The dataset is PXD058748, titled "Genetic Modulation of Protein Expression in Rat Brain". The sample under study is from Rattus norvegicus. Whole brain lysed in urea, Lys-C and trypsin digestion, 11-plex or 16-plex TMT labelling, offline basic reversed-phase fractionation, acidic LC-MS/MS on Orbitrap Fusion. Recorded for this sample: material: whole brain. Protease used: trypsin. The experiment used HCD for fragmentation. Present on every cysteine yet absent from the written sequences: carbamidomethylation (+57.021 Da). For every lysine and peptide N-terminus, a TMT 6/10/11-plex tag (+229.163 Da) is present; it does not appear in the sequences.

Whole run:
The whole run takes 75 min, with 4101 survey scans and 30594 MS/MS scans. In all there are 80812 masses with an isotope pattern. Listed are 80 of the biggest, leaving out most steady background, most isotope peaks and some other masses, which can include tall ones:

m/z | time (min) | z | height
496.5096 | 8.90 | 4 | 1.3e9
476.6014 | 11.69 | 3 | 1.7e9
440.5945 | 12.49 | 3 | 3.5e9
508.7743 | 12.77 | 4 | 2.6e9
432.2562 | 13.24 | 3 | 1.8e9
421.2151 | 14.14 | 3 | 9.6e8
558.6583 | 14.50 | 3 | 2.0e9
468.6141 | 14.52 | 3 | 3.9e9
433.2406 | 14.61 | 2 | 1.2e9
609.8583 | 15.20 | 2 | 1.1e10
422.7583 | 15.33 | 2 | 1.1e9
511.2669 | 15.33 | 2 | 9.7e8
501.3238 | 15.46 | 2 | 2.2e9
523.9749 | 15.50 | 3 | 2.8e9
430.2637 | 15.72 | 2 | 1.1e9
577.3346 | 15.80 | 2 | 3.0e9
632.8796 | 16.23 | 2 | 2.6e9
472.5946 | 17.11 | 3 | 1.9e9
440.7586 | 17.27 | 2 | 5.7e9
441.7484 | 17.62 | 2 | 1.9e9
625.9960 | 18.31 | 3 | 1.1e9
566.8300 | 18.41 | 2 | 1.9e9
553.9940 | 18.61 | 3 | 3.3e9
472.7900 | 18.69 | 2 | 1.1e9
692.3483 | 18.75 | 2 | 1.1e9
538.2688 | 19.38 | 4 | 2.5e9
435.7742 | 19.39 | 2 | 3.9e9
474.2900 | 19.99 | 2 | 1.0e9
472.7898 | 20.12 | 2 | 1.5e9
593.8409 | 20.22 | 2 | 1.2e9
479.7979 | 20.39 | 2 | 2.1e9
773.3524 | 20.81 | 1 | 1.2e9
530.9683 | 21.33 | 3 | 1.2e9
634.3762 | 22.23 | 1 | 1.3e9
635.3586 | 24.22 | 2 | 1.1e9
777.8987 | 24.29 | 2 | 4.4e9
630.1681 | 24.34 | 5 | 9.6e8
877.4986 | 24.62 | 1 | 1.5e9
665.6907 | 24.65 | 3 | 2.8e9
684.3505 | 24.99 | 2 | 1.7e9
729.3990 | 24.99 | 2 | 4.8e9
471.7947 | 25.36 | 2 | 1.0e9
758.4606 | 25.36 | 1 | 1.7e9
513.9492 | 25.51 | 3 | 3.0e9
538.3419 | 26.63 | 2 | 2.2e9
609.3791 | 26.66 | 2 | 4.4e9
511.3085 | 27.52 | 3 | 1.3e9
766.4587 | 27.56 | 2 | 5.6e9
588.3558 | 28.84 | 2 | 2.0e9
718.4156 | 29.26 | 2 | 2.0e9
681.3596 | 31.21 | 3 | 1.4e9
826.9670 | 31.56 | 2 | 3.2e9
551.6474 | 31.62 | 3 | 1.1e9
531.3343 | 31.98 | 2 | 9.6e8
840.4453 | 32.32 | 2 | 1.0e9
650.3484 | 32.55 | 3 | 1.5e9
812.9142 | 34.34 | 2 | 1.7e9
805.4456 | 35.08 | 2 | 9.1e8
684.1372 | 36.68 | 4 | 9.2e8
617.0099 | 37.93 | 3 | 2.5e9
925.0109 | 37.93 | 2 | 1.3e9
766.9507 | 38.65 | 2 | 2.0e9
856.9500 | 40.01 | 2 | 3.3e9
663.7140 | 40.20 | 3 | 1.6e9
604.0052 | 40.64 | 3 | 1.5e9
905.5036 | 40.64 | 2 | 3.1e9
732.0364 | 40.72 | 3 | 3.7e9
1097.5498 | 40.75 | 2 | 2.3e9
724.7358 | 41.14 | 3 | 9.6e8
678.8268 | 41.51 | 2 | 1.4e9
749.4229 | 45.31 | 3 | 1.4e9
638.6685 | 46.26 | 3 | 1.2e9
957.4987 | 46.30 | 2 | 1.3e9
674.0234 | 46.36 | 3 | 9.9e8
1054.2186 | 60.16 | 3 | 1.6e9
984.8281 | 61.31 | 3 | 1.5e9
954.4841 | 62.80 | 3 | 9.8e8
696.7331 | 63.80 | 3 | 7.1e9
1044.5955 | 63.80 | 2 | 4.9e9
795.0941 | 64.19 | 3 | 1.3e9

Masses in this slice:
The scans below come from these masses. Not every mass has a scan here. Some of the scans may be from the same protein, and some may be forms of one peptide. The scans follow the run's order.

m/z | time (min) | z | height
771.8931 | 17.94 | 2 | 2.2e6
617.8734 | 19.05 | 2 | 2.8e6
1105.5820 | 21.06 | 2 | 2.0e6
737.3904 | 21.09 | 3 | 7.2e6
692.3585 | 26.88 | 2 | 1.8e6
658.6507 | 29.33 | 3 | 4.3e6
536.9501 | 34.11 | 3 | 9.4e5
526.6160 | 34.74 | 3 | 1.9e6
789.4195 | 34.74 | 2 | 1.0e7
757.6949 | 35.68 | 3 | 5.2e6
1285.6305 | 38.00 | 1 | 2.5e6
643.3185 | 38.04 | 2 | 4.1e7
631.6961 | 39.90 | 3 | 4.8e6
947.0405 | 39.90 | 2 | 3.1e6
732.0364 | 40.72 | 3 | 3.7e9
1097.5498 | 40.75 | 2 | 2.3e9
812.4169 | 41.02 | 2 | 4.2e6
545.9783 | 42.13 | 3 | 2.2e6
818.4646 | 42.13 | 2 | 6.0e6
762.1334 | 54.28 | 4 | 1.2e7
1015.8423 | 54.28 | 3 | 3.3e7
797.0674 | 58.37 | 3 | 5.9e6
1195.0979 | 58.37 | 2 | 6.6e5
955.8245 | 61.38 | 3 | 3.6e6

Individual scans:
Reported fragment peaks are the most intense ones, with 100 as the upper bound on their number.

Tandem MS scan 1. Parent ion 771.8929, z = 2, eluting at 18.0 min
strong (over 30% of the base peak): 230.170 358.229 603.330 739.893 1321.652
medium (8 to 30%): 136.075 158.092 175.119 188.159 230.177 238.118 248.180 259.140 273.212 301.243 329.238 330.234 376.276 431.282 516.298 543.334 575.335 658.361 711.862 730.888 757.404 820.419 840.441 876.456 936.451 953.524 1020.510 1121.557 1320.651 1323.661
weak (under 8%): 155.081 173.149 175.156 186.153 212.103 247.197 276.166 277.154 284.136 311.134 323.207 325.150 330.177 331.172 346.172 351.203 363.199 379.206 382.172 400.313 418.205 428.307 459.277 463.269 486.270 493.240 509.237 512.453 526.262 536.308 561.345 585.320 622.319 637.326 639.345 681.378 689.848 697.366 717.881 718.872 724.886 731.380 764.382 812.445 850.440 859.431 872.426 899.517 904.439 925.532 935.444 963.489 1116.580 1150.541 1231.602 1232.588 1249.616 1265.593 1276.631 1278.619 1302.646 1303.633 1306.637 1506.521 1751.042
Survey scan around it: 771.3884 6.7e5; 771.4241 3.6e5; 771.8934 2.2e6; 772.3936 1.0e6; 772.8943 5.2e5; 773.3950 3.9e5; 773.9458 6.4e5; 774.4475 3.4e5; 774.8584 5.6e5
Peak labels: 175.119 (y_1); 276.166 (y_2); 363.199 (y_3); 526.262 (y_4); 639.345 (y_5); 358.229 (b_1); 459.277 (b_2); 516.298 (b_3); 603.330 (b_4); 757.404 (b_6); 904.439 (b_7); 158.092 (y_1-NH3); 259.140 (y_2-NH3); 346.172 (y_3-NH3); 509.237 (y_4-NH3); 622.319 (y_5-NH3); 876.456 (y_8-CH4SO); 963.489 (y_9-CH4SO); 1020.510 (y_10-CH4SO); 1121.557 (y_11-CH4SO); 585.320 (b_4-H2O); 840.441 (b_7-CH4SO); 953.524 (b_8-CH4SO); 1249.616 (b_10-H2O); 330.234 (a_1); 431.282 (a_2); 575.335 (a_4); 739.893 (parent-CH4SO^2+); 136.075 (imm Y); 230.170 (tag ion)
Likeliest peptide: QTGSPGM[Oxidation]IYSTR
Reliability: near certain, 99%
Source protein: Voltage-gated potassium channel subunit beta-2 (Kcnab2, P62483)

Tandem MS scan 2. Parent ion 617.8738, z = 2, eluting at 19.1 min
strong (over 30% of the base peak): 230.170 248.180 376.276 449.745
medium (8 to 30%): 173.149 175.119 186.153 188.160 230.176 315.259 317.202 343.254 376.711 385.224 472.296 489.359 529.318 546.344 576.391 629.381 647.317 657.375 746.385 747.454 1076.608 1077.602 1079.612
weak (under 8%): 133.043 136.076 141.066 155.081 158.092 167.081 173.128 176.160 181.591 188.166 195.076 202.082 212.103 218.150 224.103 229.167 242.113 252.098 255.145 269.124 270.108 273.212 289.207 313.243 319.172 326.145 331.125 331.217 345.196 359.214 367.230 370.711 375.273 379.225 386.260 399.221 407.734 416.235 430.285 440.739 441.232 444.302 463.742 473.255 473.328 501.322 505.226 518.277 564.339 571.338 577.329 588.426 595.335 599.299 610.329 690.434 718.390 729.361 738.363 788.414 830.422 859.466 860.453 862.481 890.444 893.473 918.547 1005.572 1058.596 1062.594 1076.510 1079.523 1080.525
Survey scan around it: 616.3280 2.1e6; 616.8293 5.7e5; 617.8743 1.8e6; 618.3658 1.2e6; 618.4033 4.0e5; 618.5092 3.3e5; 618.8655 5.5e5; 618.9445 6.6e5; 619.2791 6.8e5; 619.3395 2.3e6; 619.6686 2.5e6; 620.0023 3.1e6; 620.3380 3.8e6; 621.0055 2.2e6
Peak labels: 376.276 (y_1); 489.359 (y_2); 588.426 (y_3); 918.547 (y_6); 317.202 (b_1); 518.277 (b_3); 647.317 (b_4); 746.385 (b_5); 859.466 (b_6); 729.361 (b_5-NH3); 289.207 (a_1); 718.390 (a_5); 331.125 (internal-SNE); 230.170 (tag ion)
Likeliest peptide: SSNEVLK
Reliability: very likely, 90%
Source protein: tRNA (guanine(27)-N(2))-dimethyltransferase (Trmt1l, Q496Z9)

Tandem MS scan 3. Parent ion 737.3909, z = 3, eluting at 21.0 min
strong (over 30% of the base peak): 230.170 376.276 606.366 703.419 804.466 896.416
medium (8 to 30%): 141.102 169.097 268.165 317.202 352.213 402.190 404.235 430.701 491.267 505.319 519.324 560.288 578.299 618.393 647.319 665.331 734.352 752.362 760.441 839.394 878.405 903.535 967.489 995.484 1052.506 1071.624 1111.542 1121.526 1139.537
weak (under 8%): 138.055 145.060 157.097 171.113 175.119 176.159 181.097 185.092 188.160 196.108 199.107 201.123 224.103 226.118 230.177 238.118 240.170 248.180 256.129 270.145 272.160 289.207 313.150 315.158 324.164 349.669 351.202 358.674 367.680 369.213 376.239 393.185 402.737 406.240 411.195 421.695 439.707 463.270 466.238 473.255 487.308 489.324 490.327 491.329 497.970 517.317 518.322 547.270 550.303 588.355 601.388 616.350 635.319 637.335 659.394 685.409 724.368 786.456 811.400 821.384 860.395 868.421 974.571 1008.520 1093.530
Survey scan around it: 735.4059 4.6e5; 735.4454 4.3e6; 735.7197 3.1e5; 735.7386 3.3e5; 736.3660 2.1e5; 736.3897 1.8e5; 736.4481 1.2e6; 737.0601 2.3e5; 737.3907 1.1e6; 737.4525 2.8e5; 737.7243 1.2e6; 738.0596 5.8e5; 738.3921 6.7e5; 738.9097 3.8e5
Peak labels: 376.276 (y_1); 505.319 (y_2); 606.366 (y_3); 703.419 (y_4); 352.213 (y_4^2+); 804.466 (y_5); 402.737 (y_5^2+); 903.535 (y_6); 974.571 (y_7); 1071.624 (y_8); 317.202 (b_1); 404.235 (b_2); 491.267 (b_3); 578.299 (b_4); 665.331 (b_5); 752.362 (b_6); 839.394 (b_7); 896.416 (b_8); 995.484 (b_9); 1052.506 (b_10); 1139.537 (b_11); 487.308 (y_2-H2O); 588.355 (y_3-H2O); 685.409 (y_4-H2O); 786.456 (y_5-H2O); 473.255 (b_3-H2O); 560.288 (b_4-H2O); 647.319 (b_5-H2O); 734.352 (b_6-H2O); 821.384 (b_7-H2O); 878.405 (b_8-H2O); 1121.526 (b_11-H2O); 289.207 (a_1); 376.239 (a_2); 463.270 (a_3); 550.303 (a_4); 637.335 (a_5); 724.368 (a_6); 811.400 (a_7); 868.421 (a_8); 967.489 (a_9); 1111.542 (a_11); 141.102 (internal-PA-CO); 145.060 (internal-SG); 157.097 (internal-GV); 169.097 (internal-PA); 171.113 (internal-AV); 181.097 (internal-TP-H2O); 185.092 (internal-SP); 199.107 (internal-TP); 201.123 (internal-VT); 238.118 (internal-SPA-H2O); 256.129 (internal-SPA); 268.165 (internal-PAV); 272.160 (internal-AVT); 313.150 (internal-GSPA); 369.213 (internal-PAVT); 230.170 (tag ion)
Likeliest peptide: SSSSSSSGVGSPAVTPTEK
Reliability: near certain, 99%
Source protein: SLIT-ROBO Rho GTPase activating protein 3 (Srgap3, A0A8I6GHT9)

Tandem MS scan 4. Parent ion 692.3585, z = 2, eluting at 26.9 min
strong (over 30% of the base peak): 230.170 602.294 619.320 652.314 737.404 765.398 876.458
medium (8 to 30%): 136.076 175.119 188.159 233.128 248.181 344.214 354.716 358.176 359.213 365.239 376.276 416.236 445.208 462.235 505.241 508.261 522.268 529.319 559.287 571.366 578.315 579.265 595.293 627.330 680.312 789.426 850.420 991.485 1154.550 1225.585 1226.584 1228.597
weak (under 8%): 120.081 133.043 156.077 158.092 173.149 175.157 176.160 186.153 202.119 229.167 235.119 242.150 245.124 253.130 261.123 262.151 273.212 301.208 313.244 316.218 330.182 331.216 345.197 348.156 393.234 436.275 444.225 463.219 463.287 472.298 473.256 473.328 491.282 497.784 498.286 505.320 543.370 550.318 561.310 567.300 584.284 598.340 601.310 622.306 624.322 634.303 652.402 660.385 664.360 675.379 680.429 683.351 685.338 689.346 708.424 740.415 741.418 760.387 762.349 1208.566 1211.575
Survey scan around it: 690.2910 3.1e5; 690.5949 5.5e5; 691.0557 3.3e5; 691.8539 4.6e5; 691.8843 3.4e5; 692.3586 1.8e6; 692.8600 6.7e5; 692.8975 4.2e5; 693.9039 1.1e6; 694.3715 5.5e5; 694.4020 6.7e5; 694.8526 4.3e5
Peak labels: 175.119 (y_1); 262.151 (y_2); 522.268 (y_4); 619.320 (y_5); 789.426 (y_7); 876.458 (y_8); 991.485 (y_9); 393.234 (b_1); 508.261 (b_2); 595.293 (b_3); 652.314 (b_4); 765.398 (b_5); 158.092 (y_1-NH3); 245.124 (y_2-NH3); 505.241 (y_4-NH3); 601.310 (y_5-H2O); 602.294 (y_5-NH3); 634.303 (b_4-H2O); 365.239 (a_1); 567.300 (a_3); 624.322 (a_4); 737.404 (a_5); 683.351 (parent-H2O^2+); 348.156 (internal-PYS); 358.176 (internal-PPY); 445.208 (internal-PPYS); 136.076 (imm Y); 230.170 (tag ion)
Likeliest peptide: YDSGIPPYSR
Reliability: near certain, 99%
Source protein: Voltage-gated potassium channel subunit beta-2 (Kcnab2, P62483)

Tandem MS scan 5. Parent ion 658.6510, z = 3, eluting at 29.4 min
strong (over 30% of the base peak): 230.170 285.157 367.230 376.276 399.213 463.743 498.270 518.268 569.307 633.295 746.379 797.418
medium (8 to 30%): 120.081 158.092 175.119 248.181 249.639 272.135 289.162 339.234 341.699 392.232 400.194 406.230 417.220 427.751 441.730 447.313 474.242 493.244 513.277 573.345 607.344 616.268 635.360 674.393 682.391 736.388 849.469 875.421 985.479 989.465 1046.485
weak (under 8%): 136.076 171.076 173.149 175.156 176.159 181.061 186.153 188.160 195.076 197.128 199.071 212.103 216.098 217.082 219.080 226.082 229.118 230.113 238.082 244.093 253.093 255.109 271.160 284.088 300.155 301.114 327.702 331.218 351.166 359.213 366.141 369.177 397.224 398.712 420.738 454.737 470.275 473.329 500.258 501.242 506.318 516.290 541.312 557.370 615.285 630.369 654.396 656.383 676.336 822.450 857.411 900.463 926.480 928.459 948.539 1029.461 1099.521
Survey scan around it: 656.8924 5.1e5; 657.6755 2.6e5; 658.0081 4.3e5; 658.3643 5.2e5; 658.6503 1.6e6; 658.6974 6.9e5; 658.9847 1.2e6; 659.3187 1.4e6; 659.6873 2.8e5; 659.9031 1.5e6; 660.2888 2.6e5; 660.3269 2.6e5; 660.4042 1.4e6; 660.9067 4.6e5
Peak labels: 175.119 (y_1); 289.162 (y_2); 417.220 (y_3); 518.268 (y_4); 633.295 (y_5); 746.379 (y_6); 875.421 (y_7); 989.465 (y_8); 1046.485 (y_9); 367.230 (b_1); 498.270 (b_2); 249.639 (b_2^2+); 569.307 (b_3); 285.157 (b_3^2+); 682.391 (b_4); 341.699 (b_4^2+); 797.418 (b_5); 399.213 (b_5^2+); 928.459 (b_6); 985.479 (b_7); 493.244 (b_7^2+); 1099.521 (b_8); 158.092 (y_1-NH3); 272.135 (y_2-NH3); 400.194 (y_3-NH3); 500.258 (y_4-H2O); 501.242 (y_4-NH3); 615.285 (y_5-H2O); 616.268 (y_5-NH3); 857.411 (y_7-H2O); 1029.461 (y_9-NH3); 339.234 (a_1); 470.275 (a_2); 541.312 (a_3); 654.396 (a_4); 900.463 (a_6); 199.071 (internal-DT-H2O); 212.103 (internal-TQ-H2O); 216.098 (internal-NE-CO); 217.082 (internal-DT); 226.082 (internal-NE-H2O); 229.118 (internal-LD); 230.113 (internal-TQ); 244.093 (internal-NE); 300.155 (internal-ALD); 301.114 (internal-GNE); 230.170 (tag ion)
Likeliest peptide: HMALDMGNEIDTQNR
Reliability: near certain, 99%
Source protein: Synaptosomal-associated protein 25 (Snap25, P60881)
Apparently also in the isolation window: TLETHDVVIECAK [z=3] - 376.276 (y_1); 447.313 (y_2); 573.345 (b_3); 607.344 (y_3); 674.393 (b_4); 736.388 (y_4); 849.469 (y_5); 926.480 (b_6); 948.539 (y_6)

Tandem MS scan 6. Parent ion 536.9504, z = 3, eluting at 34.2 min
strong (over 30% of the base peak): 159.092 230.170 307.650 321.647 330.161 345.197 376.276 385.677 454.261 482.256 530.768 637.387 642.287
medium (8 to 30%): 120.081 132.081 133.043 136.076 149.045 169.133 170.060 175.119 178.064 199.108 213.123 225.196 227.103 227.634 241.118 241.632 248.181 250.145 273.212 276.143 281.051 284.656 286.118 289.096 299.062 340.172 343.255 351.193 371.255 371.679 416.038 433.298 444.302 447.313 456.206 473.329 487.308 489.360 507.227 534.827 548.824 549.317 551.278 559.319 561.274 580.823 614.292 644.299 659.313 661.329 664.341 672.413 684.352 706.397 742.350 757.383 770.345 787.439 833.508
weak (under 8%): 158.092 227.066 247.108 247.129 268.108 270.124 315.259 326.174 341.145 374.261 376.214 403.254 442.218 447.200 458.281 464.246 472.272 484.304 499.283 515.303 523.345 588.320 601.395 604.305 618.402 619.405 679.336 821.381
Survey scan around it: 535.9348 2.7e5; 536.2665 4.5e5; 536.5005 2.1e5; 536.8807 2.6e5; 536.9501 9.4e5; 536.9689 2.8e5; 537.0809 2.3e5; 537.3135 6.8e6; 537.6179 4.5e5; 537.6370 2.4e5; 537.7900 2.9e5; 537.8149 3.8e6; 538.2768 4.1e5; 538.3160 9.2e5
Peak labels: 175.119 (y_1); 549.317 (y_4); 664.341 (y_5); 345.197 (b_1); 351.193 (b_4^2+); 530.768 (b_7^2+); 604.305 (b_8^2+); 661.329 (b_9^2+); 158.092 (y_1-NH3); 684.352 (b_4-NH3); 464.246 (b_6-H2O^2+); 120.081 (imm F); 230.170 (tag ion)
Likeliest peptide: DRAEMIDFNIR
Reliability: very likely, 90%
Source protein: Junctional adhesion molecule B (Jam2, Q3MHC0)

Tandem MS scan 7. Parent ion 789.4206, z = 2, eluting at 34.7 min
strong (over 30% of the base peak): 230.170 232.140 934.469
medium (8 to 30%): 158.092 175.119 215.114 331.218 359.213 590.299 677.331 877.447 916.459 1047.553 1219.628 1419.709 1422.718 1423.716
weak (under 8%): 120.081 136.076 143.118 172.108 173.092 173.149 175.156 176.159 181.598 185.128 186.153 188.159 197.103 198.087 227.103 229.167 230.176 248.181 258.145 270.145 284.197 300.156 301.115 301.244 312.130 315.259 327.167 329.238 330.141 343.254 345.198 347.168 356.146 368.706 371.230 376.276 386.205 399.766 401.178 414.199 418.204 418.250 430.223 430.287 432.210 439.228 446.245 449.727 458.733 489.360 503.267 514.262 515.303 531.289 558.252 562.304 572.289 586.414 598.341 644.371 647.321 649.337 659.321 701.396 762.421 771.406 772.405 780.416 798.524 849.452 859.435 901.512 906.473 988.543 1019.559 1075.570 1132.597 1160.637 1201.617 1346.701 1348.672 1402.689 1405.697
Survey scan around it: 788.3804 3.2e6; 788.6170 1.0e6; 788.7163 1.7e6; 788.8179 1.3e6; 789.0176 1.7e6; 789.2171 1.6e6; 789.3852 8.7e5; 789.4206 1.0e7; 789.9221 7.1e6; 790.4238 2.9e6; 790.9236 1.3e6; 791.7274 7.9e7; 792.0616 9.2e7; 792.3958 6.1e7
Peak labels: 175.119 (y_1); 232.140 (y_2); 347.168 (y_3); 418.204 (y_4); 531.289 (y_5); 644.371 (y_6); 701.396 (y_7); 901.512 (y_9); 988.543 (y_10); 1075.570 (y_11); 1132.597 (y_12); 1219.628 (y_13); 359.213 (b_1); 446.245 (b_2); 503.267 (b_3); 590.299 (b_4); 677.331 (b_5); 877.447 (b_7); 934.469 (b_8); 1047.553 (b_9); 1160.637 (b_10); 1346.701 (b_12); 158.092 (y_1-NH3); 215.114 (y_2-NH3); 330.141 (y_3-NH3); 401.178 (y_4-NH3); 514.262 (y_5-NH3); 771.406 (y_8-NH3); 386.205 (y_8-NH3^2+); 1201.617 (y_13-H2O); 572.289 (b_4-H2O); 659.321 (b_5-H2O); 772.405 (b_6-H2O); 859.435 (b_7-H2O); 916.459 (b_8-H2O); 331.218 (a_1); 418.250 (a_2); 562.304 (a_4); 649.337 (a_5); 849.452 (a_7); 906.473 (a_8); 1019.559 (a_9); 780.416 (parent-H2O^2+); 185.128 (internal-LA); 258.145 (internal-LSG); 284.197 (internal-GIL); 300.156 (internal-LAD); 371.230 (internal-LSGI); 230.170 (tag ion)
Likeliest peptide: ESGSSLSGILADGR
Reliability: near certain, 99%
Source protein: Isoform L of Band 4.1-like protein 1 (Epb41l1, Q9WTP0-2) (or a close relative)

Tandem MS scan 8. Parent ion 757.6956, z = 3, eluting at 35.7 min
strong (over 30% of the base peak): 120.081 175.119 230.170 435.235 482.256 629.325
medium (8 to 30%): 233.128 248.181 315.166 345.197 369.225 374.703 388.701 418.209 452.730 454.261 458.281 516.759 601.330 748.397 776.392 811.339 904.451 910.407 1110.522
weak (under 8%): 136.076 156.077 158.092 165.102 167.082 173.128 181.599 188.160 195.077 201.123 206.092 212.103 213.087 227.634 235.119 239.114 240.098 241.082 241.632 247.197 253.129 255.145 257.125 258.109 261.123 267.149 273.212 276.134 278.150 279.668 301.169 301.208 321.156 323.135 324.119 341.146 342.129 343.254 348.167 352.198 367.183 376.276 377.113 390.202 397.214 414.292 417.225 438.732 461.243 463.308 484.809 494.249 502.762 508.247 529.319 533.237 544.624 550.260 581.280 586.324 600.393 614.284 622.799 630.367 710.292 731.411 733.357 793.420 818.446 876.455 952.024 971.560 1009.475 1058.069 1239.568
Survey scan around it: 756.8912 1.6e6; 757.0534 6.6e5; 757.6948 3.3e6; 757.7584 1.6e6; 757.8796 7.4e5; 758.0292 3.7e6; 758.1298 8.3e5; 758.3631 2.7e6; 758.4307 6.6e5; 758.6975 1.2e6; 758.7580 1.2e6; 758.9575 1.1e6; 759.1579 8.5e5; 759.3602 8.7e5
Peak labels: 175.119 (y_1); 435.235 (y_3); 550.260 (y_4); 710.292 (y_5); 811.339 (y_6); 910.407 (y_7); 1009.475 (y_8); 1110.522 (y_9); 1239.568 (y_10); 345.197 (b_1); 482.256 (b_2); 241.632 (b_2^2+); 629.325 (b_3); 315.166 (b_3^2+); 776.392 (b_4); 388.701 (b_4^2+); 904.451 (b_5); 452.730 (b_5^2+); 516.759 (b_6^2+); 581.280 (b_7^2+); 158.092 (y_1-NH3); 321.156 (y_2-NH3); 417.225 (y_3-H2O); 418.209 (y_3-NH3); 533.237 (y_4-NH3); 508.247 (b_6-NH3^2+); 622.799 (b_8-H2O^2+); 454.261 (a_2); 601.330 (a_3); 748.397 (a_4); 876.455 (a_5); 173.128 (internal-TV-CO); 201.123 (internal-TV); 213.087 (internal-DP); 233.128 (internal-PY-CO); 240.098 (internal-QE-H2O); 257.125 (internal-QQ); 258.109 (internal-QE); 261.123 (internal-PY); 276.134 (internal-FQ); 377.113 (internal-TCD); 120.081 (imm F); 136.076 (imm Y); 230.170 (tag ion)
Likeliest peptide: DHFFQQETVVTCDPYR
Reliability: near certain, 99%
Source protein: Sprouty-related protein with EVH-1 domain 1 (Spred1, A6HP93)

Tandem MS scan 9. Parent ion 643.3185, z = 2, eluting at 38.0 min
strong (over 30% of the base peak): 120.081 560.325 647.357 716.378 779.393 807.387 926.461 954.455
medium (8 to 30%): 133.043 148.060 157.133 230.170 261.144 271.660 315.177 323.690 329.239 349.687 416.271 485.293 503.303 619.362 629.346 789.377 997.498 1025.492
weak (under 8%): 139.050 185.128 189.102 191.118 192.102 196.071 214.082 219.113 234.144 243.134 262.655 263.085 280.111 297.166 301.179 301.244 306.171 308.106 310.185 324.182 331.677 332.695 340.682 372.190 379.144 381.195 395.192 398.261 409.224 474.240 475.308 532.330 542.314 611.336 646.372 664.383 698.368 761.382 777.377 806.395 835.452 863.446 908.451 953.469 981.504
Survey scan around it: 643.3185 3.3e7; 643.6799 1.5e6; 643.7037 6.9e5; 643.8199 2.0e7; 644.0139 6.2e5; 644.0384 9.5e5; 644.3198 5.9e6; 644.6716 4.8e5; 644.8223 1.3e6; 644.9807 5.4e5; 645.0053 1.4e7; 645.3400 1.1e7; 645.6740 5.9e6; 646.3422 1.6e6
Peak labels: 148.060 (y_1); 261.144 (y_2); 329.239 (b_1); 416.271 (b_2); 503.303 (b_3); 560.325 (b_4); 647.357 (b_5); 807.387 (b_6); 954.455 (b_7); 1025.492 (b_8); 243.134 (y_2-H2O); 398.261 (b_2-H2O); 485.293 (b_3-H2O); 542.314 (b_4-H2O); 629.346 (b_5-H2O); 789.377 (b_6-H2O); 301.244 (a_1); 475.308 (a_3); 532.330 (a_4); 619.362 (a_5); 779.393 (a_6); 926.461 (a_7); 997.498 (a_8); 157.133 (internal-AL-CO); 185.128 (internal-AL); 191.118 (internal-FA-CO); 219.113 (internal-FA); 280.111 (internal-CF-CO); 308.106 (internal-CF); 379.144 (internal-CFA); 120.081 (imm F); 133.043 (imm C(cam)); 230.170 (tag ion)
Likeliest peptide: VSSGSCFALE
Reliability: near certain, 99%
Source protein: Mitochondrial carrier homolog 1 (Mtch1, B0BN30)

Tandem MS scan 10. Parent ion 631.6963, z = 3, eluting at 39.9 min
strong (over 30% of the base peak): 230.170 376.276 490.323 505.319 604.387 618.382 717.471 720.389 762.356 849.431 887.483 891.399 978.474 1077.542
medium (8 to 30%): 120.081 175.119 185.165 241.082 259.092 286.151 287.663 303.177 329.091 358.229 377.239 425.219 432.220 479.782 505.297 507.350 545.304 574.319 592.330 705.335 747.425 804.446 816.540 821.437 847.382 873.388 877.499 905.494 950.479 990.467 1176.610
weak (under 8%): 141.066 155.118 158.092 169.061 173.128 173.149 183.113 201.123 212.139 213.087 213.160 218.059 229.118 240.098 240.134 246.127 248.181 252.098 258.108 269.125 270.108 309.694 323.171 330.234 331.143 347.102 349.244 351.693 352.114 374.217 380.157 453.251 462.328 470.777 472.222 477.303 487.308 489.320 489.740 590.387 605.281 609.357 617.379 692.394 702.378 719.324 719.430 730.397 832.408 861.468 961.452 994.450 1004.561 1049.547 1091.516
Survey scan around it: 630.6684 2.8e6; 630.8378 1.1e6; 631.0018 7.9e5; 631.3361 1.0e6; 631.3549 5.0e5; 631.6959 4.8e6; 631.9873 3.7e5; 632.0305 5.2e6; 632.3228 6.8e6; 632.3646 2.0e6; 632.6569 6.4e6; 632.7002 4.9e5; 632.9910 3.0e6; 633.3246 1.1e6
Peak labels: 376.276 (y_1); 505.319 (y_2); 604.387 (y_3); 717.471 (y_4); 816.540 (y_5); 358.229 (b_1); 505.297 (b_2); 592.330 (b_3); 720.389 (b_4); 849.431 (b_5); 978.474 (b_6); 1077.542 (b_7); 1176.610 (b_8); 487.308 (y_2-H2O); 574.319 (b_3-H2O); 702.378 (b_4-H2O); 832.408 (b_5-NH3); 961.452 (b_6-NH3); 330.234 (a_1); 477.303 (a_2); 692.394 (a_4); 821.437 (a_5); 950.479 (a_6); 1049.547 (a_7); 185.165 (internal-VI-CO); 201.123 (internal-EV-CO); 213.160 (internal-VI); 229.118 (internal-EV); 240.098 (internal-QE-H2O); 241.082 (internal-EE-H2O); 258.108 (internal-QE); 259.092 (internal-EE); 120.081 (imm F); 230.170 (tag ion)
Likeliest peptide: QFSQEEVVIVEK
Reliability: near certain, 99%
Source protein: TNF alpha induced protein 8 like 3 (Tnfaip8l3, F1LX20)
Apparently also in the isolation window: FLQEGTVEGCLEQR [z=3] - 175.119 (y_1); 303.177 (y_2); 432.220 (y_3); 490.323 (b_2); 545.304 (y_4); 618.382 (b_3); 705.335 (y_5); 747.425 (b_4); 762.356 (y_6); 804.446 (b_5); 891.399 (y_7); 905.494 (b_6); 990.467 (y_8); 1004.561 (b_7); 1091.516 (y_9)

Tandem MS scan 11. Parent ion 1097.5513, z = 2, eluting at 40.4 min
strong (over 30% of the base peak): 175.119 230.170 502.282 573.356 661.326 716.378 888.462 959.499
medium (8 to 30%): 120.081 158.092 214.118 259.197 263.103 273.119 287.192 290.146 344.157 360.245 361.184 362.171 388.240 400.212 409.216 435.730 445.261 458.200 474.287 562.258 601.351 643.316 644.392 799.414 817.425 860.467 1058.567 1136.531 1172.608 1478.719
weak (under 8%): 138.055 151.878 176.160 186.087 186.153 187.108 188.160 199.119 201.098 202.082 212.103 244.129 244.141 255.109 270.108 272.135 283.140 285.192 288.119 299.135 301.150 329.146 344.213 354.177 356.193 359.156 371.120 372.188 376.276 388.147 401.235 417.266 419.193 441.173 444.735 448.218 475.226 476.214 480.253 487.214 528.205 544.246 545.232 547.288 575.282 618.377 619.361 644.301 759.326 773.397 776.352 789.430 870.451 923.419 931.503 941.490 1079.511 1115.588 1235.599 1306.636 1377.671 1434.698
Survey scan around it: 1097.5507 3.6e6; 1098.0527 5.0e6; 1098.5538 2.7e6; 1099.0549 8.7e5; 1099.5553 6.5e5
Peak labels: 175.119 (y_1); 290.146 (y_2); 361.184 (y_3); 475.226 (y_4); 562.258 (y_5); 661.326 (y_6); 776.352 (y_7); 923.419 (y_8); 1079.511 (y_10); 1136.531 (y_11); 1235.599 (y_12); 1306.636 (y_13); 1377.671 (y_14); 1478.719 (y_15); 287.192 (b_1); 388.240 (b_2); 445.261 (b_3); 502.282 (b_4); 601.351 (b_5); 716.378 (b_6); 817.425 (b_7); 888.462 (b_8); 959.499 (b_9); 1058.567 (b_10); 1115.588 (b_11); 1172.608 (b_12); 158.092 (y_1-NH3); 272.135 (y_2-H2O); 273.119 (y_2-NH3); 344.157 (y_3-NH3); 458.200 (y_4-NH3); 544.246 (y_5-H2O); 545.232 (y_5-NH3); 643.316 (y_6-H2O); 644.301 (y_6-NH3); 759.326 (y_7-NH3); 799.414 (b_7-H2O); 870.451 (b_8-H2O); 941.490 (b_9-H2O); 259.197 (a_1); 360.245 (a_2); 417.266 (a_3); 474.287 (a_4); 573.356 (a_5); 789.430 (a_7); 860.467 (a_8); 931.503 (a_9); 186.087 (internal-NA); 187.108 (internal-VS); 202.082 (internal-SN); 214.118 (internal-GGV); 244.129 (internal-TAA); 263.103 (internal-FD); 270.108 (internal-DTA-H2O); 283.140 (internal-VSN-H2O); 288.119 (internal-DTA); 301.150 (internal-VSN); 329.146 (internal-GGVD); 359.156 (internal-DTAA); 362.171 (internal-VFD); 372.188 (internal-VSNA); 388.147 (internal-SNAD); 419.193 (internal-GVFD); 120.081 (imm F); 230.170 (tag ion)
Likeliest peptide: GTGGVDTAAVGGVFDVSNADR
Reliability: near certain, 99%
Source protein: Creatine kinase B-type (Ckb, P07335)

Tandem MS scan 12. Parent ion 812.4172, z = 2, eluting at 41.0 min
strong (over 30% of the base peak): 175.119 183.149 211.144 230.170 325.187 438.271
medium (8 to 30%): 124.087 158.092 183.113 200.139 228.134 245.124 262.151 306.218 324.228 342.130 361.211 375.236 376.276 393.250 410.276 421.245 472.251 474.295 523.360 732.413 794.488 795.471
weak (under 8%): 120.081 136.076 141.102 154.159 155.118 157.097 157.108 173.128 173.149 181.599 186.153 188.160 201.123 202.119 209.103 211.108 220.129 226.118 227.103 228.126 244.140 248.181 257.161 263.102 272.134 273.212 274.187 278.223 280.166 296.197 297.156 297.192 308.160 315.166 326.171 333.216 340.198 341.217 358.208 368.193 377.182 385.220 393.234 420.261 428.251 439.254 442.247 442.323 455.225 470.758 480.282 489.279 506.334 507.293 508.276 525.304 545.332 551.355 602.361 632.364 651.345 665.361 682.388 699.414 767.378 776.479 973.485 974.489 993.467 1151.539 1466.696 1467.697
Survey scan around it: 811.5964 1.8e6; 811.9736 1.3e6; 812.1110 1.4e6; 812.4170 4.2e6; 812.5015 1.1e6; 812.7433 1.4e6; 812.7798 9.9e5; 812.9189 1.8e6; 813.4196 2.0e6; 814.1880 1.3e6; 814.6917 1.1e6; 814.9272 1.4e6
Peak labels: 175.119 (y_1); 274.187 (y_2); 375.236 (y_3); 651.345 (y_5); 361.211 (b_1); 474.295 (b_2); 545.332 (b_3); 632.364 (b_4); 973.485 (b_7); 157.108 (y_1-H2O); 158.092 (y_1-NH3); 257.161 (y_2-NH3); 358.208 (y_3-NH3); 333.216 (a_1); 120.081 (imm F); 230.170 (tag ion)
Likeliest peptide: MLASPEDFETVR
Reliability: very likely, 90%
Source protein: Isoform L of Band 4.1-like protein 1 (Epb41l1, Q9WTP0-2) (or a close relative)

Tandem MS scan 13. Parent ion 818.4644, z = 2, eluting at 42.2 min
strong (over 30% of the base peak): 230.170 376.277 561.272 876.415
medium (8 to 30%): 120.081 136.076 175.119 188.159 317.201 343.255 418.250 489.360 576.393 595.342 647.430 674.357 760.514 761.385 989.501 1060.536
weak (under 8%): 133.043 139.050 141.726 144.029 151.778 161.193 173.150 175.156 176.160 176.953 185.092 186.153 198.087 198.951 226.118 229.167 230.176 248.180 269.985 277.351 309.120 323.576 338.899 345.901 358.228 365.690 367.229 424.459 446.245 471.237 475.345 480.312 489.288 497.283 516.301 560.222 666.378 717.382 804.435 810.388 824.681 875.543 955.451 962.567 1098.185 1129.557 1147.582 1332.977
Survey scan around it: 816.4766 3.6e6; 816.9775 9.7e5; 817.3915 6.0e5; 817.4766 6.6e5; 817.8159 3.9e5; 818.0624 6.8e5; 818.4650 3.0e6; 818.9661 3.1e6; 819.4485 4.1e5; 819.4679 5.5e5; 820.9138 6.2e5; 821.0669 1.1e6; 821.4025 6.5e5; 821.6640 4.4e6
Peak labels: 376.277 (y_1); 489.360 (y_2); 576.393 (y_3); 647.430 (y_4); 760.514 (y_5); 875.543 (y_6); 962.567 (y_7); 317.201 (b_1); 446.245 (b_2); 561.272 (b_3); 674.357 (b_4); 761.385 (b_5); 876.415 (b_6); 989.501 (b_7); 1060.536 (b_8); 1129.557 (b_9-H2O); 418.250 (a_2); 230.170 (tag ion)
Likeliest peptide: SEDLSDIASLK
Reliability: near certain, 99%
Source protein: Ganglioside-induced differentiation-associated-protein 2 (Gdap2, Q66H63)

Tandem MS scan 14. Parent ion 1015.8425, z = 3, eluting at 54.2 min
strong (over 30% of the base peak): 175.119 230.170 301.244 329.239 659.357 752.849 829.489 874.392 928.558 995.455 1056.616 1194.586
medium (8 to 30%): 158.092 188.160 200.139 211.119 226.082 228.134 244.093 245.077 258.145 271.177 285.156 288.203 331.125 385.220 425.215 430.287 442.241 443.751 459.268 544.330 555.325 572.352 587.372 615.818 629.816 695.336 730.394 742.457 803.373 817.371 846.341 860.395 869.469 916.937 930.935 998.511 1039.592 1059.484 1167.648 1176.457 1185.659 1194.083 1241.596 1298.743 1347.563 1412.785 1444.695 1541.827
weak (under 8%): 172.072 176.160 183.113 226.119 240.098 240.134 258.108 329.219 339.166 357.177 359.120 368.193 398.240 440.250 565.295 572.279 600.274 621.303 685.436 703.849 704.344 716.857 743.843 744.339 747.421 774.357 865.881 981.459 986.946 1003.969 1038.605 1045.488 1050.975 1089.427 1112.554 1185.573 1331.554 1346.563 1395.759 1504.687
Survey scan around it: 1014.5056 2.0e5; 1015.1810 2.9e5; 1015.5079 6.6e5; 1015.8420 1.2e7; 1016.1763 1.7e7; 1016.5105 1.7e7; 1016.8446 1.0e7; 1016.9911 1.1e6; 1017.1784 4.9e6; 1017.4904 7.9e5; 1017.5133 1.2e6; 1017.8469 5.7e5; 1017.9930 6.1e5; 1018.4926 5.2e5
Peak labels: 175.119 (y_1); 288.203 (y_2); 459.268 (y_4); 572.352 (y_5); 685.436 (y_6); 742.457 (y_7); 829.489 (y_8); 928.558 (y_9); 1056.616 (y_10); 1185.659 (y_11); 1298.743 (y_12); 1412.785 (y_13); 1541.827 (y_14); 1194.083 (y_21^2+); 329.239 (b_1); 430.287 (b_2); 544.330 (b_3); 659.357 (b_4); 730.394 (b_5); 443.751 (b_6^2+); 565.295 (b_8^2+); 629.816 (b_9^2+); 695.336 (b_10^2+); 1504.687 (b_11); 752.849 (b_11^2+); 817.371 (b_12^2+); 874.392 (b_13^2+); 930.935 (b_14^2+); 995.455 (b_15^2+); 1059.484 (b_16^2+); 158.092 (y_1-NH3); 271.177 (y_2-NH3); 385.220 (y_3-NH3); 442.241 (y_4-NH3); 555.325 (y_5-NH3); 1038.605 (y_10-H2O); 1039.592 (y_10-NH3); 1167.648 (y_11-H2O); 1395.759 (y_13-NH3); 1185.573 (y_21-NH3^2+); 869.469 (b_6-NH3); 998.511 (b_7-NH3); 1112.554 (b_8-NH3); 1241.596 (b_9-NH3); 621.303 (b_9-NH3^2+); 743.843 (b_11-H2O^2+); 744.339 (b_11-NH3^2+); 865.881 (b_13-NH3^2+); 986.946 (b_15-NH3^2+); 1050.975 (b_16-NH3^2+); 301.244 (a_1); 172.072 (internal-GN); 200.139 (internal-NL-CO); 226.082 (internal-EN-H2O); 228.134 (internal-NL); 240.098 (internal-EQ-H2O); 240.134 (internal-SGI-H2O); 244.093 (internal-EN); 245.077 (internal-DE); 258.108 (internal-EQ); 258.145 (internal-SGI); 285.156 (internal-IGN); 331.125 (internal-TND); 339.166 (internal-ENL-H2O); 357.177 (internal-ENL); 359.120 (internal-DEN); 398.240 (internal-IIGN); 230.170 (tag ion); 1194.586 (y_21^2+ isotope)
Likeliest peptide: VTNDARENEMDENLEQVSGIIGNLR
Reliability: near certain, 99%
Source protein: Synaptosomal-associated protein 25 (Snap25, P60881)

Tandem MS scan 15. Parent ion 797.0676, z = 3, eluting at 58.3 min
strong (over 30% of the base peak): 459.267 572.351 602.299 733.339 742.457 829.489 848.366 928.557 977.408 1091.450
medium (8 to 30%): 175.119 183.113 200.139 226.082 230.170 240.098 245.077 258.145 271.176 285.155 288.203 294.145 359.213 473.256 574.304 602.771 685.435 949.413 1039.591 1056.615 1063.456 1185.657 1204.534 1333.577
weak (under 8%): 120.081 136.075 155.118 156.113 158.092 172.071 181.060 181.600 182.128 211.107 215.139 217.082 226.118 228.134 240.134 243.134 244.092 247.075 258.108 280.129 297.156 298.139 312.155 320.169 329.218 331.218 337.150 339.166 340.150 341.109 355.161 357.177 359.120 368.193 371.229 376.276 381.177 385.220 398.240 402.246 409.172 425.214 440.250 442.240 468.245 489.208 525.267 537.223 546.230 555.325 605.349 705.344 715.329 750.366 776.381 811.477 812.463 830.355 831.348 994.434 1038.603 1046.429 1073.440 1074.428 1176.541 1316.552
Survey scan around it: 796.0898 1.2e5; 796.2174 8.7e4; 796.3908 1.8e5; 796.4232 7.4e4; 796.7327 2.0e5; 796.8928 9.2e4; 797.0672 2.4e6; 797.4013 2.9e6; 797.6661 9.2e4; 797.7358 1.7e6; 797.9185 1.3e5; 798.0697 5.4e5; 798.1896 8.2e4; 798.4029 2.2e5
Relative to scan 14, the neutral mass is about 656.32 Da lighter. Recurring here: that scan's y_4, y_5, y_6, y_7, y_8, y_9, y_10 and y_11. Moved by the same mass: that scan's b_11 to 848.366 (b_5 here).
Peak labels: 175.119 (y_1); 288.203 (y_2); 402.246 (y_3); 459.267 (y_4); 572.351 (y_5); 685.435 (y_6); 742.457 (y_7); 829.489 (y_8); 928.557 (y_9); 1056.615 (y_10); 1185.657 (y_11); 359.213 (b_1); 473.256 (b_2); 602.299 (b_3); 733.339 (b_4); 848.366 (b_5); 977.408 (b_6); 1091.450 (b_7); 1204.534 (b_8); 1333.577 (b_9); 158.092 (y_1-NH3); 271.176 (y_2-NH3); 385.220 (y_3-NH3); 442.240 (y_4-NH3); 555.325 (y_5-NH3); 811.477 (y_8-H2O); 812.463 (y_8-NH3); 1038.603 (y_10-H2O); 1039.591 (y_10-NH3); 715.329 (b_4-H2O); 830.355 (b_5-H2O); 1073.440 (b_7-H2O); 1074.428 (b_7-NH3); 1316.552 (b_9-NH3); 331.218 (a_1); 574.304 (a_3); 705.344 (a_4); 949.413 (a_6); 1063.456 (a_7); 1176.541 (a_8); 172.071 (internal-GN); 200.139 (internal-NL-CO); 215.139 (internal-LE-CO); 217.082 (internal-DE-CO); 226.082 (internal-NE-H2O); 228.134 (internal-NL); 240.098 (internal-EQ-H2O); 240.134 (internal-SGI-H2O); 243.134 (internal-LE); 244.092 (internal-NE); 245.077 (internal-DE); 247.075 (internal-MD); 258.108 (internal-EQ); 258.145 (internal-SGI); 285.155 (internal-IGN); 339.166 (internal-ENL-H2O); 341.109 (internal-DEN-H2O); 357.177 (internal-ENL); 359.120 (internal-DEN); 371.229 (internal-SGII); 398.240 (internal-IIGN); 230.170 (tag ion)
Likeliest peptide: ENEMDENLEQVSGIIGNLR
Reliability: near certain, 99%
Source protein: Synaptosomal-associated protein 25 (Snap25, P60881)

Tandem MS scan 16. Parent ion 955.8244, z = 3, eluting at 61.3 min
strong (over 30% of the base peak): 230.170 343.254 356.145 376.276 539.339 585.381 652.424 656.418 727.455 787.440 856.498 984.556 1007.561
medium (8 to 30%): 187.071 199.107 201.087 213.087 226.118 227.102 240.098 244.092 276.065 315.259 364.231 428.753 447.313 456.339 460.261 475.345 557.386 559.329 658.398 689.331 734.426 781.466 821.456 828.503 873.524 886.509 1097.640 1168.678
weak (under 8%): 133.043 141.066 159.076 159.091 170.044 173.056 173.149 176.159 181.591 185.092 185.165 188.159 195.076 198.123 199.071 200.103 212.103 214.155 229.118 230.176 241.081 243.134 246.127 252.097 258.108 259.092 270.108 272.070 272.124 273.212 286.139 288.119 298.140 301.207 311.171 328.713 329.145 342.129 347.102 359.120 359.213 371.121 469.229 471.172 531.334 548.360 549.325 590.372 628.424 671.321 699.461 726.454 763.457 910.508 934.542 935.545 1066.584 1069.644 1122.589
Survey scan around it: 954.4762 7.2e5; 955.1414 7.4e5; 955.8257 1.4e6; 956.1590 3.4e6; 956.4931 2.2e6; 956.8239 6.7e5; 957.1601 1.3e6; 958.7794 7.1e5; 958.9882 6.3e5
Peak labels: 376.276 (y_1); 539.339 (y_2); 652.424 (y_3); 781.466 (y_4); 910.508 (y_5); 1007.561 (y_6); 1122.589 (y_7); 343.254 (b_1); 456.339 (b_2); 585.381 (b_3); 656.418 (b_4); 727.455 (b_5); 856.498 (b_6); 984.556 (b_7); 1097.640 (b_8); 1168.678 (b_9); 763.457 (y_4-H2O); 315.259 (a_1); 557.386 (a_3); 628.424 (a_4); 699.461 (a_5); 828.503 (a_6); 1069.644 (a_8); 141.066 (internal-TG-H2O); 159.076 (internal-TG); 185.092 (internal-DP-CO); 187.071 (internal-GE); 199.107 (internal-PE-CO); 200.103 (internal-AQ); 201.087 (internal-EA); 213.087 (internal-DP); 227.102 (internal-PE); 240.098 (internal-EQ-H2O); 241.081 (internal-EE-H2O); 243.134 (internal-LE); 258.108 (internal-EQ); 259.092 (internal-EE); 270.108 (internal-TGE-H2O); 272.124 (internal-EAA); 276.065 (internal-CD); 288.119 (internal-TGE); 329.145 (internal-AEQ); 342.129 (internal-DPE); 347.102 (internal-GEC); 356.145 (internal-PEE); 469.229 (internal-PEEI); 471.172 (internal-DPEE); 133.043 (imm C(cam)); 230.170 (tag ion)
Likeliest peptide: LLEAAEQLAQTGECDPEEIYK
Reliability: near certain, 99%
Source protein: Kalirin (Kalrn, P97924)

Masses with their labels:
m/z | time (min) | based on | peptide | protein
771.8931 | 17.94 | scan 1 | QTGSPGM[Oxidation]IYSTR | Kcnab2
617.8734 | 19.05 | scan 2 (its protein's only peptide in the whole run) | SSNEVLK | Trmt1l (rests on one peptide)
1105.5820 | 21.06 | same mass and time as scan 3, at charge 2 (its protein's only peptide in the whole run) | SSSSSSSGVGSPAVTPTEK | Srgap3 (rests on one peptide)
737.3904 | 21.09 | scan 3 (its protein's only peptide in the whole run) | SSSSSSSGVGSPAVTPTEK | Srgap3 (rests on one peptide)
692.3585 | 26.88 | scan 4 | YDSGIPPYSR | Kcnab2
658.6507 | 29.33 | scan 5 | HMALDMGNEIDTQNR | Snap25
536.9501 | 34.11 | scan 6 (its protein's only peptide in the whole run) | DRAEMIDFNIR | Jam2 (rests on one peptide)
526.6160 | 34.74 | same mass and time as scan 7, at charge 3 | ESGSSLSGILADGR | Epb41l1 (or a close relative)
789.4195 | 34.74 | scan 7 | ESGSSLSGILADGR | Epb41l1 (or a close relative)
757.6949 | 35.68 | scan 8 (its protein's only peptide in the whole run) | DHFFQQETVVTCDPYR | Spred1 (rests on one peptide)
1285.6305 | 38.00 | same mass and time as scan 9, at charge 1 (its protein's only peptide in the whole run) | VSSGSCFALE | Mtch1 (rests on one peptide)
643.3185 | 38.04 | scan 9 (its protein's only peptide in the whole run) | VSSGSCFALE | Mtch1 (rests on one peptide)
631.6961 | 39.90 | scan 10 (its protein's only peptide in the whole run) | QFSQEEVVIVEK | Tnfaip8l3 (rests on one peptide)
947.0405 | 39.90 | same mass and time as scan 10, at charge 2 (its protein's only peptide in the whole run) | QFSQEEVVIVEK | Tnfaip8l3 (rests on one peptide)
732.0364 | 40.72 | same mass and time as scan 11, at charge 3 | GTGGVDTAAVGGVFDVSNADR | Ckb
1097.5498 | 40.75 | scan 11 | GTGGVDTAAVGGVFDVSNADR | Ckb
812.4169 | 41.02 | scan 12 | MLASPEDFETVR | Epb41l1 (or a close relative)
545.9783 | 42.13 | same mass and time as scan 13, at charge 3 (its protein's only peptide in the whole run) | SEDLSDIASLK | Gdap2 (rests on one peptide)
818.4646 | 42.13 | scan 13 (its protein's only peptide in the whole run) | SEDLSDIASLK | Gdap2 (rests on one peptide)
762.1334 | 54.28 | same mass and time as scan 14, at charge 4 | VTNDARENEMDENLEQVSGIIGNLR | Snap25
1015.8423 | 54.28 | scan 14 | VTNDARENEMDENLEQVSGIIGNLR | Snap25
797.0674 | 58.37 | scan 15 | ENEMDENLEQVSGIIGNLR | Snap25
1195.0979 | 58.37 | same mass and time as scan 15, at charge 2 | ENEMDENLEQVSGIIGNLR | Snap25
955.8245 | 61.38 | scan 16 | LLEAAEQLAQTGECDPEEIYK | Kalrn

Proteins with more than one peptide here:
- Scans 1 and 4: 2 peptides of Voltage-gated potassium channel subunit beta-2 (Kcnab2, P62483). These scans cover residues 17-28 and 255-264 of its 367 residues.
- Scans 5, 14 and 15: 3 peptides of Synaptosomal-associated protein 25 (Snap25, P60881). These scans cover residues 137-176 of its 206 residues.
- Scans 7 and 12: 2 peptides of Isoform L of Band 4.1-like protein 1 (Epb41l1, Q9WTP0-2). These scans cover residues 619-632 and 666-677 of its 1551 residues. Each could also come from a close relative.